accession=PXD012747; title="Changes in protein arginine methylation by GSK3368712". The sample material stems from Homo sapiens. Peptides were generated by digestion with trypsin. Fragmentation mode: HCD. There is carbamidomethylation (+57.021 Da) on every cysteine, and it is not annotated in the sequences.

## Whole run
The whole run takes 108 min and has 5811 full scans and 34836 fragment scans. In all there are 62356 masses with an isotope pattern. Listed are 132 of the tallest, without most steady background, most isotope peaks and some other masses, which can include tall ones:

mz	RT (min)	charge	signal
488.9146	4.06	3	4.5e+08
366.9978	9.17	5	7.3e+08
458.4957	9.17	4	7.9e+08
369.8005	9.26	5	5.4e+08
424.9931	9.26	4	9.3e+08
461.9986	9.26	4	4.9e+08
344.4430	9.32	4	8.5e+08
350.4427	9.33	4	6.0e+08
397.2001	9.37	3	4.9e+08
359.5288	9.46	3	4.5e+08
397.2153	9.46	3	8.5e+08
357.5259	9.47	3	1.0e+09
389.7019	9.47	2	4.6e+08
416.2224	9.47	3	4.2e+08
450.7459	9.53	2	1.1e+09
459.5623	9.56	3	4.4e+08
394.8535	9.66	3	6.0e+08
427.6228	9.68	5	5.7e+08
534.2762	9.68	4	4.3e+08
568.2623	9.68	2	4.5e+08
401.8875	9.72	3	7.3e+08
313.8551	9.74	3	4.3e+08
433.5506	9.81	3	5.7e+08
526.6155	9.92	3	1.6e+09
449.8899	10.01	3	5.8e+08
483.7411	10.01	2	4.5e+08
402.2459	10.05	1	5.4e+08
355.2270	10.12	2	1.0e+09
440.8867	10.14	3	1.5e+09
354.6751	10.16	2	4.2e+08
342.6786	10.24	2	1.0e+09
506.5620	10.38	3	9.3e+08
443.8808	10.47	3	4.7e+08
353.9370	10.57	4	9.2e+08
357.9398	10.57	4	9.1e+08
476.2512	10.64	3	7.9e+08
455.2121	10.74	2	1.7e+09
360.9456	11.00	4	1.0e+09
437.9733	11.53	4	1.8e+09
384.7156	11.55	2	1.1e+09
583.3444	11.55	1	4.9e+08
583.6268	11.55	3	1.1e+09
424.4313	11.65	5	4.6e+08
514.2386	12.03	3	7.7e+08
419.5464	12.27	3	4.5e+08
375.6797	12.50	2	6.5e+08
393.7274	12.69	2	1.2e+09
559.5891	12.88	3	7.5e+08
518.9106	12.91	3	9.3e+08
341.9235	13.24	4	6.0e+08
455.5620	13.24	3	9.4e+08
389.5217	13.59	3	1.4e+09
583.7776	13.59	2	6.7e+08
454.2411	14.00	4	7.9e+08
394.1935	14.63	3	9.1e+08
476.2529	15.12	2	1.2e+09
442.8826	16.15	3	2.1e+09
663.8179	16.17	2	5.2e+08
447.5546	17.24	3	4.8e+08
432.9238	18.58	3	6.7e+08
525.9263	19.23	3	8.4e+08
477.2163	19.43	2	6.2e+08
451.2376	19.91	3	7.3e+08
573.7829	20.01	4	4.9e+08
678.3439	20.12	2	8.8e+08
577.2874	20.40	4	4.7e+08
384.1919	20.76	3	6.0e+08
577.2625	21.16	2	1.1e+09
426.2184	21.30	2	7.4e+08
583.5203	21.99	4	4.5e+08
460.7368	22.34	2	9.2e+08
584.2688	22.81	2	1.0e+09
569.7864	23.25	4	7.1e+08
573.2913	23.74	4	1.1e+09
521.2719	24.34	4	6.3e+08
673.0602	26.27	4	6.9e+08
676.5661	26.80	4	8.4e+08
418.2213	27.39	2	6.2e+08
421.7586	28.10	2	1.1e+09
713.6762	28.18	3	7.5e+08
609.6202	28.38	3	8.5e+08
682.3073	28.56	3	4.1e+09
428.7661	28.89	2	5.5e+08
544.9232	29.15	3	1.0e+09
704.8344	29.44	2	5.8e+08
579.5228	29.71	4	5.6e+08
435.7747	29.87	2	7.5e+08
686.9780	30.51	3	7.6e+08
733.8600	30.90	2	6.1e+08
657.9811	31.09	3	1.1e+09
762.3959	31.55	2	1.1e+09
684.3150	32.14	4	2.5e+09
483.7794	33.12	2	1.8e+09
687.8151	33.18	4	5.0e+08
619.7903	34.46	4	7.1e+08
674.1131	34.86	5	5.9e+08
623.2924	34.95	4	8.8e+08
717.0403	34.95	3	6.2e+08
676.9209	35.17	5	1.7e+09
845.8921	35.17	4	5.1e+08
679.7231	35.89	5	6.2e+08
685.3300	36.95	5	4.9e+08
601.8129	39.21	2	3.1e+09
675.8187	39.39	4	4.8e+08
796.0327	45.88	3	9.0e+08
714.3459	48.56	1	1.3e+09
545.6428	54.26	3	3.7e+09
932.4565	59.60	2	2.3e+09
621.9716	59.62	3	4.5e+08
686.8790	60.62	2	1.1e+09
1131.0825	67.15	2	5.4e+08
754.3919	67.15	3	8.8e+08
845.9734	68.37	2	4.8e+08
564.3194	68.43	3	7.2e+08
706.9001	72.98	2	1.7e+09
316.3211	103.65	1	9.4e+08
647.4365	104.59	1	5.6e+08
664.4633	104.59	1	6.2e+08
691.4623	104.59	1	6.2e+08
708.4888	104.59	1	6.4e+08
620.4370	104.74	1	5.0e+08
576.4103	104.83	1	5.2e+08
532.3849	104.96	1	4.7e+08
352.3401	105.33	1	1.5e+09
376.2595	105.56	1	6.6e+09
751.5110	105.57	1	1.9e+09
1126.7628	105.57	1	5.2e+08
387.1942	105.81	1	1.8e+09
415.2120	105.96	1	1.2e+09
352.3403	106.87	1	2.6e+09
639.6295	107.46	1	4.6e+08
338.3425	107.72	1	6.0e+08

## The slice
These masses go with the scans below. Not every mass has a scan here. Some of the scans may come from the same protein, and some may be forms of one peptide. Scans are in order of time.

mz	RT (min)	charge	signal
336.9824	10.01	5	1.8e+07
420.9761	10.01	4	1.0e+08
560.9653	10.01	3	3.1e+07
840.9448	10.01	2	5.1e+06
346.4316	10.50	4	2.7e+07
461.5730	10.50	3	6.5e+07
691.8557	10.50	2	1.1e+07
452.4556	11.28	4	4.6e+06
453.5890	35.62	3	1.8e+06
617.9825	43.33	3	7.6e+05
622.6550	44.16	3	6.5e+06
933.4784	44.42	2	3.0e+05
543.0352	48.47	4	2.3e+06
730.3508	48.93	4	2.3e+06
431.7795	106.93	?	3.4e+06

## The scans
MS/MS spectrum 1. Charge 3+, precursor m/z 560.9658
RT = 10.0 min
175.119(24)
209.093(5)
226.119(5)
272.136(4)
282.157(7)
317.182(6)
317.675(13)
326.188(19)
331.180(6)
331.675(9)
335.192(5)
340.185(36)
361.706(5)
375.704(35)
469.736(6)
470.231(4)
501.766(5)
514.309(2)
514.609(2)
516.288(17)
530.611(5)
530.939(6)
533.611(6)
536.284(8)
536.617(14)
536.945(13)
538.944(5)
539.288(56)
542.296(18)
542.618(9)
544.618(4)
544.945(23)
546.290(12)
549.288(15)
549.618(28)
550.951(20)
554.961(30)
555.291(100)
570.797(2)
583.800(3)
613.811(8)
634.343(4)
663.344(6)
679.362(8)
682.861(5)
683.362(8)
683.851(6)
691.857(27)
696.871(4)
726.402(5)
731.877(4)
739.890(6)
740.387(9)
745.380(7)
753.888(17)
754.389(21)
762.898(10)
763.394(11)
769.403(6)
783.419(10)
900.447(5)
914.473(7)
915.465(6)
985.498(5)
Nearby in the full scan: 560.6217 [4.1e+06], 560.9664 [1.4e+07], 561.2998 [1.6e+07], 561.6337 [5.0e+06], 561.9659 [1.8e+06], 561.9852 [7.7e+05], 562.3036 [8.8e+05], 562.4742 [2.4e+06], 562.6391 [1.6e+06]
Annotated peaks: 175.119 (y1 +R) | 516.288 (y5) | 501.766 (y10(2+)) | 613.811 (y12(2+) +SH) | 663.344 (y13(2+) +V) | 691.857 (y14(2+) +G) | 679.362 (b6) | 340.185 (b6(2+)) | 375.704 (b7(2+) +A) | 469.736 (b9(2+) +MG) | 696.871 (b14(2+)) | 753.888 (b15(2+) +N) | 272.136 (y2-NH3) | 335.192 (y6-NH3(2+)) | 726.402 (y7-NH3) | 783.419 (y8-NH3) | 985.498 (y10-NH3) | 282.157 (b2-NH3) | 331.180 (b6-H2O(2+)) | 331.675 (b6-NH3(2+)) | 745.380 (b15-NH3(2+)) | 554.961 (precursor-H2O(3+)) | 555.291 (precursor-NH3(3+)) | 754.389 (b15(2+) iso1)
Sequences that fit:
1. QR[+14.0157]GVSHAMGGR[+14.0157]GGINR, very likely
Source protein: Nucleoprotein TPR (TPR, P12270)

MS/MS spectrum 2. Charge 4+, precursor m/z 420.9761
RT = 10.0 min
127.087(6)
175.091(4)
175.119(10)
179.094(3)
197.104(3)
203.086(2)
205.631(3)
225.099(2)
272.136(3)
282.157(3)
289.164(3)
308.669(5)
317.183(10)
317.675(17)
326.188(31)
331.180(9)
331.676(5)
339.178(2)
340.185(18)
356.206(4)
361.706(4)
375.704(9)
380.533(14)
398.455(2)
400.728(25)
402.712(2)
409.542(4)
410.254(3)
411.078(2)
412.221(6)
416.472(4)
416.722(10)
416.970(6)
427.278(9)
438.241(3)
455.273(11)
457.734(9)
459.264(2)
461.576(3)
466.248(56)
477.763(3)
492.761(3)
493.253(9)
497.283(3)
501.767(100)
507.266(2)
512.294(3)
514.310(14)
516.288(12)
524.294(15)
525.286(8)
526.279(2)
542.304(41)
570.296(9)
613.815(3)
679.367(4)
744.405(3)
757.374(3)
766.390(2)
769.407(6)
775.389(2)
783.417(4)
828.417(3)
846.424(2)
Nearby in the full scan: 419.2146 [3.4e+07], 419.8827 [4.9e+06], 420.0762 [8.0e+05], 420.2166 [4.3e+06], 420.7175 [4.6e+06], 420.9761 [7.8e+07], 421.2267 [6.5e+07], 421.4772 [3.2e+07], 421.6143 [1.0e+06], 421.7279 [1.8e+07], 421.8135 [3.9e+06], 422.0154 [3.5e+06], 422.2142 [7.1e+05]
The same neutral mass as scan 1, at another charge and at about the same time. The peaks in common include that scan's b6, b6(2+), b7(2+), y1, y5, y10(2+) and y12(2+).
Annotated peaks: 175.119 (y1 +R) | 289.164 (y2 +N) | 459.264 (y4 +GI) | 516.288 (y5 +G) | 400.728 (y8(2+) +GGR[+14.0157]) | 466.248 (y9(2+) +M) | 501.767 (y10(2+) +A) | 570.296 (y11(2+) +H) | 380.533 (y11(3+)) | 613.815 (y12(2+) +S) | 409.542 (y12(3+)) | 461.576 (y14(3+) +GV) | 356.206 (b3 +QR[+14.0157]G) | 455.273 (b4 +V) | 542.304 (b5 +S) | 679.367 (b6 +H) | 340.185 (b6(2+)) | 375.704 (b7(2+) +A) | 272.136 (y2-NH3) | 783.417 (y8-NH3) | 457.734 (y9-NH3(2+)) | 493.253 (y10-NH3(2+)) | 282.157 (b2-NH3) | 339.178 (b3-NH3) | 438.241 (b4-NH3) | 524.294 (b5-H2O) | 331.180 (b6-H2O(2+)) | 331.676 (b6-NH3(2+)) | 427.278 (a4) | 514.310 (a5) | 416.472 (precursor-H2O(4+)) | 416.722 (precursor-NH3(4+)) | 175.091 (AM-CO internal) | 197.104 (SH-CO internal) | 203.086 (AM internal) | 225.099 (SH internal) | 416.970 (precursor-NH3(4+) iso1)
Sequences that fit:
1. QR[+14.0157]GVSHAMGGR[+14.0157]GGINR, very likely
Source protein: Nucleoprotein TPR (TPR, P12270)

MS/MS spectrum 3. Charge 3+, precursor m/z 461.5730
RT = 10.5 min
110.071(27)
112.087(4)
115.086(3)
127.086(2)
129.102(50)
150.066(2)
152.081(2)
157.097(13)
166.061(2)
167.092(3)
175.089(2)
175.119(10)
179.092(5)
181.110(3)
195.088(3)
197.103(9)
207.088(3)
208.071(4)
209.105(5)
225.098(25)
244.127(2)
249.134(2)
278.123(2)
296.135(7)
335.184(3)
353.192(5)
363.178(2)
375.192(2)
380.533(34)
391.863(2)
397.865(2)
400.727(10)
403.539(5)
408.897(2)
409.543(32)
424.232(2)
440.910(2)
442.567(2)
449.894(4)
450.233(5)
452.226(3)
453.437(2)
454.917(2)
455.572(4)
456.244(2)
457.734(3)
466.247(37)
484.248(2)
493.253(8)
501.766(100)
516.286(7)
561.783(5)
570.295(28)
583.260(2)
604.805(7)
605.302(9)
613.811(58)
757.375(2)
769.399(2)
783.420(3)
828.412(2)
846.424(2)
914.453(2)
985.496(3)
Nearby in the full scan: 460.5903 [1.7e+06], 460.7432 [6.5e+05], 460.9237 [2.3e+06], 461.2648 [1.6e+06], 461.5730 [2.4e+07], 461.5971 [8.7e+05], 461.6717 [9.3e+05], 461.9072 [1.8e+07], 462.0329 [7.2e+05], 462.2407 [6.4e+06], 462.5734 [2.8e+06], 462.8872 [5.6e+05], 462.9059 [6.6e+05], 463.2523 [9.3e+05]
Against scan 2, the neutral mass is about 298.18 Da lighter. The peaks in common include scan 2's y5, y8(2+), y9(2+), y10(2+), y11(2+), y11(3+), y12(2+) and y12(3+). Moved by the same mass: that scan's b4 to 157.097 (b2 here), b5 to 244.127 (b3 here).
Annotated peaks: 175.119 (y1 +R) | 516.286 (y5) | 400.727 (y8(2+) +GGR[+14.0157]) | 466.247 (y9(2+) +M) | 501.766 (y10(2+) +A) | 570.295 (y11(2+) +H) | 380.533 (y11(3+)) | 613.811 (y12(2+) +S) | 409.543 (y12(3+)) | 442.567 (y13(3+) +V) | 157.097 (b2 +GV) | 244.127 (b3 +S) | 452.226 (b5 +HA) | 583.260 (b6 +M) | 604.805 (b13(2+)) | 783.420 (y8-NH3) | 914.453 (y9-NH3) | 457.734 (y9-NH3(2+)) | 985.496 (y10-NH3) | 493.253 (y10-NH3(2+)) | 561.783 (y11-NH3(2+)) | 605.302 (y12-NH3(2+)) | 363.178 (b4-H2O) | 129.102 (a2) | 424.232 (a5) | 455.572 (precursor-H2O(3+)) | 181.110 (HA-CO internal) | 197.103 (SH-CO internal) | 207.088 (SH-H2O internal) | 209.105 (HA internal) | 225.098 (SH internal) | 278.123 (SHA-H2O internal) | 296.135 (SHA internal) | 110.071 (immonium H) | 112.087 (immonium R-NH3)
Sequences that fit:
1. GVSHAMGGR[+14.0157]GGINR, near certain
Source protein: Nucleoprotein TPR (TPR, P12270)

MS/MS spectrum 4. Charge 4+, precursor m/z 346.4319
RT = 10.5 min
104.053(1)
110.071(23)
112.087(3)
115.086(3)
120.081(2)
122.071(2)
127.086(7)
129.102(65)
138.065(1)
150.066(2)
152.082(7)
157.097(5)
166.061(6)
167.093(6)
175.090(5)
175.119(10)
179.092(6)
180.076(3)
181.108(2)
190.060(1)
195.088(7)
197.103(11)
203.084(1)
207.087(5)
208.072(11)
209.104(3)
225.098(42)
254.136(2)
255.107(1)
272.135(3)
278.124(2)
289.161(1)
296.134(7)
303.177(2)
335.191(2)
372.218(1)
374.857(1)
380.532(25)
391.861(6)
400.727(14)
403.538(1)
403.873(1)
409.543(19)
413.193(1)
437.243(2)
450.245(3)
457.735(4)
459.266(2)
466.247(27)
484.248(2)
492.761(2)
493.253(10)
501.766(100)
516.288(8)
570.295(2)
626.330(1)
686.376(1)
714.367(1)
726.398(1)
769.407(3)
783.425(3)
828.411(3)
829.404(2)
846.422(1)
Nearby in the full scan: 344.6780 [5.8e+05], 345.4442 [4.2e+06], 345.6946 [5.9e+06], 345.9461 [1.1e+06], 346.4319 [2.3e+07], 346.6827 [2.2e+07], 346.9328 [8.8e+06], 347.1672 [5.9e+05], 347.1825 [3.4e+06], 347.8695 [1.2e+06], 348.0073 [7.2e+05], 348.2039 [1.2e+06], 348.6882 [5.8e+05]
Same neutral mass as scan 3, at another charge and at about the same time. Recurring here: scan 3's y1, y5, y8(2+), y9(2+), y10(2+), y11(2+), y11(3+) and y12(3+).
Annotated peaks: 175.119 (y1 +R) | 289.161 (y2 +N) | 459.266 (y4 +GI) | 516.288 (y5 +G) | 372.218 (y7(2+) +GR[+14.0157]) | 400.727 (y8(2+) +G) | 466.247 (y9(2+) +M) | 501.766 (y10(2+) +A) | 570.295 (y11(2+) +H) | 380.532 (y11(3+)) | 409.543 (y12(3+) +S) | 157.097 (b2 +GV) | 403.538 (b13(3+)) | 272.135 (y2-NH3) | 335.191 (y6-NH3(2+)) | 726.398 (y7-NH3) | 783.425 (y8-NH3) | 457.735 (y9-NH3(2+)) | 493.253 (y10-NH3(2+)) | 129.102 (a2) | 175.090 (AM-CO internal) | 181.108 (HA-CO internal) | 197.103 (SH-CO internal) | 203.084 (AM internal) | 207.087 (SH-H2O internal) | 209.104 (HA internal) | 225.098 (SH internal) | 278.124 (SHA-H2O internal) | 296.134 (SHA internal) | 104.053 (immonium M) | 110.071 (immonium H) | 112.087 (immonium R-NH3) | 403.873 (b13(3+) iso1)
Sequences that fit:
1. GVSHAMGGR[+14.0157]GGINR, near certain
Source protein: Nucleoprotein TPR (TPR, P12270)

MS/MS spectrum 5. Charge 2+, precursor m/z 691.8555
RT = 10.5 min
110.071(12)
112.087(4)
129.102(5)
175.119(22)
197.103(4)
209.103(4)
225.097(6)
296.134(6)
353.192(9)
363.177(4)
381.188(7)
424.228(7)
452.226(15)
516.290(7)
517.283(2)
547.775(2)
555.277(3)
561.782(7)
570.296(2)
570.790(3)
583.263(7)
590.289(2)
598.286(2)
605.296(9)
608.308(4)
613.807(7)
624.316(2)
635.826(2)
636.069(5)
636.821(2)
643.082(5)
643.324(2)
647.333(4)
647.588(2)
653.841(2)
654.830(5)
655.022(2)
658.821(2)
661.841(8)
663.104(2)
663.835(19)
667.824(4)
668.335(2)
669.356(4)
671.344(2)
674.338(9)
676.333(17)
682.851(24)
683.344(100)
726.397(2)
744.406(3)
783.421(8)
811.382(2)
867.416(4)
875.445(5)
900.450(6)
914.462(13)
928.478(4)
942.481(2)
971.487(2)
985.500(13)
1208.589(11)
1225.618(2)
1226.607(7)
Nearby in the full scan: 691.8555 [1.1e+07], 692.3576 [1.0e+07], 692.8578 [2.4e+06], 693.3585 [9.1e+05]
Same neutral mass as scan 3, at another charge and at about the same time. The peaks in common include scan 3's b5, b6, y1, y5, y11(2+) and y12(2+).
Annotated peaks: 175.119 (y1 +R) | 516.290 (y5) | 570.296 (y11(2+)) | 1226.607 (y12 +S) | 613.807 (y12(2+)) | 381.188 (b4) | 452.226 (b5 +A) | 583.263 (b6 +M) | 867.416 (b9 +GGR[+14.0157]) | 547.775 (b12(2+) +GGI) | 1208.589 (b13 +N) | 726.397 (y7-NH3) | 783.421 (y8-NH3) | 914.462 (y9-NH3) | 985.500 (y10-NH3) | 561.782 (y11-NH3(2+)) | 605.296 (y12-NH3(2+)) | 654.830 (y13-NH3(2+)) | 363.177 (b4-H2O) | 129.102 (a2) | 353.192 (a4) | 424.228 (a5) | 682.851 (precursor-H2O(2+)) | 683.344 (precursor-NH3(2+)) | 197.103 (SH-CO internal) | 209.103 (HA internal) | 225.097 (SH internal) | 296.134 (SHA internal) | 110.071 (immonium H) | 112.087 (immonium R-NH3)
Sequences that fit:
1. GVSHAMGGR[+14.0157]GGINR, near certain
Source protein: Nucleoprotein TPR (TPR, P12270)

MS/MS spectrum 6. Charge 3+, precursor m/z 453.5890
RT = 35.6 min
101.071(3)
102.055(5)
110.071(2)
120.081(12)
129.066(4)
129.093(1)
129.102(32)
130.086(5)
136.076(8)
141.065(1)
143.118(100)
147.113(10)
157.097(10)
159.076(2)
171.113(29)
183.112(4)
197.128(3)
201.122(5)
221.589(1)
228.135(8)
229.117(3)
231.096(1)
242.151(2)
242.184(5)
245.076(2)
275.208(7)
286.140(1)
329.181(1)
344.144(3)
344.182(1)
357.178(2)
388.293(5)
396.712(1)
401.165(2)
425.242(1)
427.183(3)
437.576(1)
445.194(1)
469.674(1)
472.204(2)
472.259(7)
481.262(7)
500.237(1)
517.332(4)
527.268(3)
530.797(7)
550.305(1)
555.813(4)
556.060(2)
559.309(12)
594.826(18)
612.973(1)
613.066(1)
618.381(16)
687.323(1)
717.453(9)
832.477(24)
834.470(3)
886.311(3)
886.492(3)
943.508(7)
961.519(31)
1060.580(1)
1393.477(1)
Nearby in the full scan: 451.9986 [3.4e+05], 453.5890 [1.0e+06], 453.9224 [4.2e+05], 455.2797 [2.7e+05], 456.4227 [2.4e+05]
Annotated peaks: 147.113 (y1 +K) | 275.208 (y2 +K) | 388.293 (y3 +L) | 517.332 (y4 +E) | 618.381 (y5 +T) | 717.453 (y6 +V) | 832.477 (y7 +N[+0.9840]) | 961.519 (y8 +E) | 481.262 (y8(2+)) | 1060.580 (y9 +V) | 530.797 (y9(2+)) | 559.309 (y10(2+) +G) | 594.826 (y11(2+) +A) | 171.113 (b2 +GL) | 242.151 (b3 +A) | 129.102 (y1-H2O) | 130.086 (y1-NH3) | 943.508 (y8-H2O) | 472.259 (y8-H2O(2+)) | 550.305 (y10-H2O(2+)) | 143.118 (a2) | 101.071 (AG-CO internal) | 129.066 (AG internal) | 157.097 (GV internal) | 183.112 (VT-H2O internal) | 201.122 (VT internal) | 228.135 (AGV internal) | 229.117 (VE internal) | 231.096 (TE internal) | 242.184 (LK internal) | 245.076 (EN[+0.9840] internal) | 286.140 (GVE internal) | 344.144 (VEN[+0.9840] internal) | 344.182 (TEL internal) | 357.178 (AGVE internal) | 401.165 (GVEN[+0.9840] internal) | 445.194 (EN[+0.9840]VT internal) | 102.055 (immonium E)
Sequences that fit:
1. GLAGVEN[+0.9840]VTELKK, near certain
Source protein: Glycogen phosphorylase, muscle form (PYGM, P00489, Oryctolagus cuniculus), a common contaminant

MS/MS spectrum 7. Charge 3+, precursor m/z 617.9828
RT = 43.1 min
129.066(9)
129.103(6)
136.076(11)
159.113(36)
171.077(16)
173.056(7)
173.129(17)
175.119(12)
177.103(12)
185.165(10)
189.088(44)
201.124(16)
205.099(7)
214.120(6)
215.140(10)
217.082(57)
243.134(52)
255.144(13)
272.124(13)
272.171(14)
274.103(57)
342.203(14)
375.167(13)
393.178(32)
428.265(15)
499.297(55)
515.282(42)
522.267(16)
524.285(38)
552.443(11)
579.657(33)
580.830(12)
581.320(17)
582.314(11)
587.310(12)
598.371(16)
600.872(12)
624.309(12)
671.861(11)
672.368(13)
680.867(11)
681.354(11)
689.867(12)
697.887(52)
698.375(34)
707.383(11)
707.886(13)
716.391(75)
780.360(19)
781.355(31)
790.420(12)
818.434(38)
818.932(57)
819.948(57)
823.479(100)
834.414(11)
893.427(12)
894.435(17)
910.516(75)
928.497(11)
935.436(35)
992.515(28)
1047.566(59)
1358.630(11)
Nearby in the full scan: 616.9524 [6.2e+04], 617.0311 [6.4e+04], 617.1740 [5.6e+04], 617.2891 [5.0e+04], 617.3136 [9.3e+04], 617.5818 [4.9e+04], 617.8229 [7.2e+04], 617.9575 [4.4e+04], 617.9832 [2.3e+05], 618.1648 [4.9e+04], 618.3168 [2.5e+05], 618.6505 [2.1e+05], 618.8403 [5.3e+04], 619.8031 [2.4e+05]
Annotated peaks: 175.119 (y1 +R) | 272.171 (y2 +P) | 428.265 (y4 +GV) | 499.297 (y5 +A) | 598.371 (y6 +V) | 823.479 (y8 +PQ) | 910.516 (y9 +S) | 1047.566 (y10 +H) | 524.285 (y10(2+)) | 580.830 (y11(2+) +I) | 680.867 (y13(2+) +EA) | 716.391 (y14(2+) +A) | 818.434 (y16(2+) +GF) | 217.082 (b2 +TD) | 274.103 (b3 +G) | 255.144 (y2-NH3) | 515.282 (y10-H2O(2+)) | 671.861 (y13-H2O(2+)) | 672.368 (y13-NH3(2+)) | 707.383 (y14-H2O(2+)) | 707.886 (y14-NH3(2+)) | 189.088 (a2) | 129.066 (AG internal) | 173.056 (DG internal) | 177.103 (GF-CO internal) | 205.099 (GF internal) | 272.124 (AEA internal) | 818.932 (y16(2+) iso1)
Sequences that fit:
1. TDGFAEAIHSPQVAGVPR, near certain
Source protein: Nucleoprotein TPR (TPR, P12270)

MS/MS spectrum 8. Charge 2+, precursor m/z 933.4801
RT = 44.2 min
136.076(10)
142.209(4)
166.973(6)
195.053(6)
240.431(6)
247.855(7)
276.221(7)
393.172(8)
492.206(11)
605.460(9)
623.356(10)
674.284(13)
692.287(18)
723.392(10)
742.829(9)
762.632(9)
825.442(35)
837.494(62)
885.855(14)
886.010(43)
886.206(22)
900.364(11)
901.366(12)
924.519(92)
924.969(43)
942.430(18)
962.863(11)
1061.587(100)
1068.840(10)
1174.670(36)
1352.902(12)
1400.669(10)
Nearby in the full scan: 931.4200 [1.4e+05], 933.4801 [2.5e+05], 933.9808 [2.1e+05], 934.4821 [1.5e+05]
Compared with scan 7, the neutral mass is about 14.02 Da heavier. Moved by the same mass, divided by the ion's charge: that scan's y8 to 837.494, y9 to 924.519, y10 to 1061.587, y14(2+) to 723.392, y16(2+) to 825.442.
Annotated peaks: 837.494 (y8) | 924.519 (y9 +S) | 1061.587 (y10 +H) | 1174.670 (y11 +I) | 623.356 (y12(2+) +A) | 723.392 (y14(2+) +AE) | 825.442 (y16(2+) +GF) | 492.206 (b5) | 692.287 (b7 +EA) | 942.430 (b9 +IH) | 674.284 (b7-H2O) | 924.969 (precursor-NH3(2+))
Sequences that fit:
1. TDGFAEAIHSPQVAGVPR[+14.0157], very likely
Source protein: Nucleoprotein TPR (TPR, P12270)

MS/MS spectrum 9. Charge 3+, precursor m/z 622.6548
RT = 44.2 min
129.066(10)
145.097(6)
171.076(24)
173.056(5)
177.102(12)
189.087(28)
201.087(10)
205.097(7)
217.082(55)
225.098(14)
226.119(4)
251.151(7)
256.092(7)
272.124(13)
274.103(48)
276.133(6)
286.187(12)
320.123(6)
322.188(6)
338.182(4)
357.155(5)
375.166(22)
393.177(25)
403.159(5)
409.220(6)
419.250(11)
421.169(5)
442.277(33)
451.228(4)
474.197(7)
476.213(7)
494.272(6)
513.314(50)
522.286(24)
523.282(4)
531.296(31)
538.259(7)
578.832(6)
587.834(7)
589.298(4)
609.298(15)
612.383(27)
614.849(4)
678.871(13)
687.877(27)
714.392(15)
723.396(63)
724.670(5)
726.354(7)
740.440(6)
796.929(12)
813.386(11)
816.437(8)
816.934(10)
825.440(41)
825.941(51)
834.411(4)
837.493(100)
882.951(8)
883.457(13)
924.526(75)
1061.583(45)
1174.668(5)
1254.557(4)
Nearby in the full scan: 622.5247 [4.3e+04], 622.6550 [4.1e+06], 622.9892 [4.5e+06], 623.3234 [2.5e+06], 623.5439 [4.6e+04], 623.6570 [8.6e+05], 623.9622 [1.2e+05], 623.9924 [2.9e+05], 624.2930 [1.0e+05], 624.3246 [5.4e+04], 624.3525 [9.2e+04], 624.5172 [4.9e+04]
The same neutral mass as scan 8, in a different charge state and at about the same time. The peaks in common include scan 8's y8, y9, y10, y11, y14(2+) and y16(2+).
Annotated peaks: 286.187 (y2 +PR[+14.0157]) | 442.277 (y4 +GV) | 513.314 (y5 +A) | 612.383 (y6 +V) | 740.440 (y7 +Q) | 837.493 (y8 +P) | 419.250 (y8(2+)) | 924.526 (y9 +S) | 1061.583 (y10 +H) | 531.296 (y10(2+)) | 1174.668 (y11 +I) | 587.834 (y11(2+)) | 687.877 (y13(2+) +EA) | 723.396 (y14(2+) +A) | 796.929 (y15(2+) +F) | 825.440 (y16(2+) +G) | 882.951 (y17(2+) +D) | 217.082 (b2 +TD) | 274.103 (b3 +G) | 421.169 (b4 +F) | 522.286 (y10-H2O(2+)) | 578.832 (y11-H2O(2+)) | 678.871 (y13-H2O(2+)) | 714.392 (y14-H2O(2+)) | 816.437 (y16-H2O(2+)) | 816.934 (y16-NH3(2+)) | 256.092 (b3-H2O) | 403.159 (b4-H2O) | 474.197 (b5-H2O) | 189.087 (a2) | 393.177 (a4) | 129.066 (AG internal) | 173.056 (DG internal) | 177.102 (GF-CO internal) | 201.087 (AE internal) | 205.097 (GF internal) | 225.098 (HS internal) | 226.119 (PQ internal) | 251.151 (IH internal) | 272.124 (AEA internal) | 276.133 (GFA internal) | 320.123 (DGF internal) | 322.188 (AIH internal) | 338.182 (IHS internal) | 409.220 (AIHS internal) | 451.228 (EAIH internal) | 825.941 (y16(2+) iso1) | 883.457 (y17(2+) iso1)
Sequences that fit:
1. TDGFAEAIHSPQVAGVPR[+14.0157], near certain
Source protein: Nucleoprotein TPR (TPR, P12270)

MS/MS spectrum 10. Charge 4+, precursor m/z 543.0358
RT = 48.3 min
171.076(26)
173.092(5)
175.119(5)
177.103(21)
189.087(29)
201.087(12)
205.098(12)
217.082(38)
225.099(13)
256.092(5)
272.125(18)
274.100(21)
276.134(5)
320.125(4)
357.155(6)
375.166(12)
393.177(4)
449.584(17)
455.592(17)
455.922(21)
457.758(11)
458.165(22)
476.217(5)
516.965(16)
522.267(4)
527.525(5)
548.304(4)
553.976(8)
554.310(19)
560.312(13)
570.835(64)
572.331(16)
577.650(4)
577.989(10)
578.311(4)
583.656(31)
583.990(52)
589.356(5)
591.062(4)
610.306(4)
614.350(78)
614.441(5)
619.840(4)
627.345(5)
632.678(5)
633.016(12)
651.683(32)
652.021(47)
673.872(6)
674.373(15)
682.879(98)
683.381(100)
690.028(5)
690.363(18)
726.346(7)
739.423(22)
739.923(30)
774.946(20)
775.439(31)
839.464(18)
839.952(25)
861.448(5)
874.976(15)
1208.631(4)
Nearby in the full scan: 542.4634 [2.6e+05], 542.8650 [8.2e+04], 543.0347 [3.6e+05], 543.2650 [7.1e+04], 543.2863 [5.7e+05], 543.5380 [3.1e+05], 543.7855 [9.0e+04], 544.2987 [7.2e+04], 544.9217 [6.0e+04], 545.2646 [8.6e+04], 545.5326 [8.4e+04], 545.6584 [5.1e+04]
Relative to scan 9, the neutral mass is about 303.17 Da heavier. Recurring here: scan 9's b2 and b3. Shifted by that mass, divided by the ion's charge: that scan's y2 to 589.356 (y4 here), y8(2+) to 570.835 (y10(2+) here), y10(2+) to 682.879 (y12(2+) here), y11(2+) to 739.423 (y13(2+) here), y13(2+) to 839.464 (y15(2+) here).
Annotated peaks: 175.119 (y1 +R) | 589.356 (y4 +PR[+14.0157]F) | 570.835 (y10(2+)) | 614.350 (y11(2+) +S) | 682.879 (y12(2+) +H) | 455.592 (y12(3+)) | 739.423 (y13(2+) +I) | 774.946 (y14(2+) +A) | 516.965 (y14(3+)) | 839.464 (y15(2+) +E) | 874.976 (y16(2+) +A) | 583.656 (y16(3+)) | 632.678 (y17(3+) +F) | 651.683 (y18(3+) +G) | 690.028 (y19(3+) +D) | 217.082 (b2 +TD) | 274.100 (b3 +G) | 572.331 (y4-NH3) | 673.872 (y12-H2O(2+)) | 674.373 (y12-NH3(2+)) | 256.092 (b3-H2O) | 189.087 (a2) | 173.092 (AE-CO internal) | 177.103 (GF-CO internal) | 201.087 (AE internal) | 205.098 (GF internal) | 225.099 (HS internal) | 272.125 (AEA internal) | 276.134 (GFA internal) | 320.125 (DGF internal) | 583.990 (y16(3+) iso1) | 652.021 (y18(3+) iso1) | 683.381 (y12(2+) iso1) | 739.923 (y13(2+) iso1)
Sequences that fit:
1. TDGFAEAIHSPQVAGVPR[+14.0157]FR, very likely
Source protein: Nucleoprotein TPR (TPR, P12270)

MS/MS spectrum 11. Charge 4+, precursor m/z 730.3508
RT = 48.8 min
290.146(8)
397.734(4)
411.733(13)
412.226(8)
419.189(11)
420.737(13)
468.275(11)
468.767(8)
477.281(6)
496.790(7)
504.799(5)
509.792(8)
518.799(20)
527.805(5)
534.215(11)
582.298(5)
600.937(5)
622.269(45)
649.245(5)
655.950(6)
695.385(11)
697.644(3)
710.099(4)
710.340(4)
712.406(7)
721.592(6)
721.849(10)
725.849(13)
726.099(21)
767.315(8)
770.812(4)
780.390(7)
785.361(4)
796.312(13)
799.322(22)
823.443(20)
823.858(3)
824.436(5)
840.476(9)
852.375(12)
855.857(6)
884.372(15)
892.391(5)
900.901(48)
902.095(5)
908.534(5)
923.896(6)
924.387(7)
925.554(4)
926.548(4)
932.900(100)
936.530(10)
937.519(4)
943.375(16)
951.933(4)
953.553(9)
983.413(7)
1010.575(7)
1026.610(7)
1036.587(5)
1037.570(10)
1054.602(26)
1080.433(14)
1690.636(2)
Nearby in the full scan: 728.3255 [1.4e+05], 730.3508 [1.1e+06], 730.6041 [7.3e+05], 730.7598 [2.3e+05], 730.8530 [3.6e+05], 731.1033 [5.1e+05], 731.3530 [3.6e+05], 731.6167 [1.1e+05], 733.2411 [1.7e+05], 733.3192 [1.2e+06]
Annotated peaks: 290.146 (y2 +DR) | 419.189 (y3 +E) | 534.215 (y4 +D) | 649.245 (y5 +D) | 796.312 (y6 +F) | 943.375 (y7 +F) | 1080.433 (y8 +H) | 770.812 (y12(2+)) | 799.322 (y13(2+) +G) | 855.857 (y14(2+) +I) | 884.372 (y15(2+) +G) | 932.900 (y16(2+) +P) | 622.269 (y16(3+)) | 983.413 (y17(2+) +T) | 655.950 (y17(3+)) | 712.406 (b7) | 840.476 (b8 +Q) | 420.737 (b8(2+)) | 953.553 (b9 +L) | 477.281 (b9(2+)) | 1054.602 (b10 +T) | 527.805 (b10(2+)) | 823.858 (y14-CH4SO(2+)) | 852.375 (y15-CH4SO(2+)) | 900.901 (y16-CH4SO(2+)) | 923.896 (y16-H2O(2+)) | 924.387 (y16-NH3(2+)) | 582.298 (b6-NH3) | 695.385 (b7-NH3) | 823.443 (b8-NH3) | 411.733 (b8-H2O(2+)) | 412.226 (b8-NH3(2+)) | 936.530 (b9-NH3) | 468.275 (b9-H2O(2+)) | 468.767 (b9-NH3(2+)) | 1036.587 (b10-H2O) | 1037.570 (b10-NH3) | 518.799 (b10-H2O(2+)) | 925.554 (a9) | 1026.610 (a10) | 725.849 (precursor-H2O(4+)) | 726.099 (precursor-NH3(4+))
Sequences that fit:
1. QSVGR[+14.0157]GLQLTPGIGGM[+15.9949]QQHFFDDEDR, near certain
Source protein: Nucleoprotein TPR (TPR, P12270)

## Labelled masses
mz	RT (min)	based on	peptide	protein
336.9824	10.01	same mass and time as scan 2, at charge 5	QR[+14.0157]GVSHAMGGR[+14.0157]GGINR	TPR
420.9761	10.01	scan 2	QR[+14.0157]GVSHAMGGR[+14.0157]GGINR	TPR
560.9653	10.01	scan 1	QR[+14.0157]GVSHAMGGR[+14.0157]GGINR	TPR
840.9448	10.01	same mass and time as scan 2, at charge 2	QR[+14.0157]GVSHAMGGR[+14.0157]GGINR	TPR
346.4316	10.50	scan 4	GVSHAMGGR[+14.0157]GGINR	TPR
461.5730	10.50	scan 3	GVSHAMGGR[+14.0157]GGINR	TPR
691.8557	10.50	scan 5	GVSHAMGGR[+14.0157]GGINR	TPR
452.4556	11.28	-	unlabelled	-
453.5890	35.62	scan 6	GLAGVEN[+0.9840]VTELKK	PYGM of Oryctolagus cuniculus, a contaminant
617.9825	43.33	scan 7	TDGFAEAIHSPQVAGVPR	TPR
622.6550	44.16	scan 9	TDGFAEAIHSPQVAGVPR[+14.0157]	TPR
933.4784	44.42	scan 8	TDGFAEAIHSPQVAGVPR[+14.0157]	TPR
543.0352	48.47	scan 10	TDGFAEAIHSPQVAGVPR[+14.0157]FR	TPR
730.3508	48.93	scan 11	QSVGR[+14.0157]GLQLTPGIGGM[+15.9949]QQHFFDDEDR	TPR
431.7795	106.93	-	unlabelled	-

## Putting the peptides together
- Scans 1, 2, 3, 4, 5, 7, 8, 9, 10 and 11: 5 peptides of Nucleoprotein TPR (TPR, P12270). These scans cover residues 2107-2132, 2146-2165 and 2344-2359 of its 2363 residues.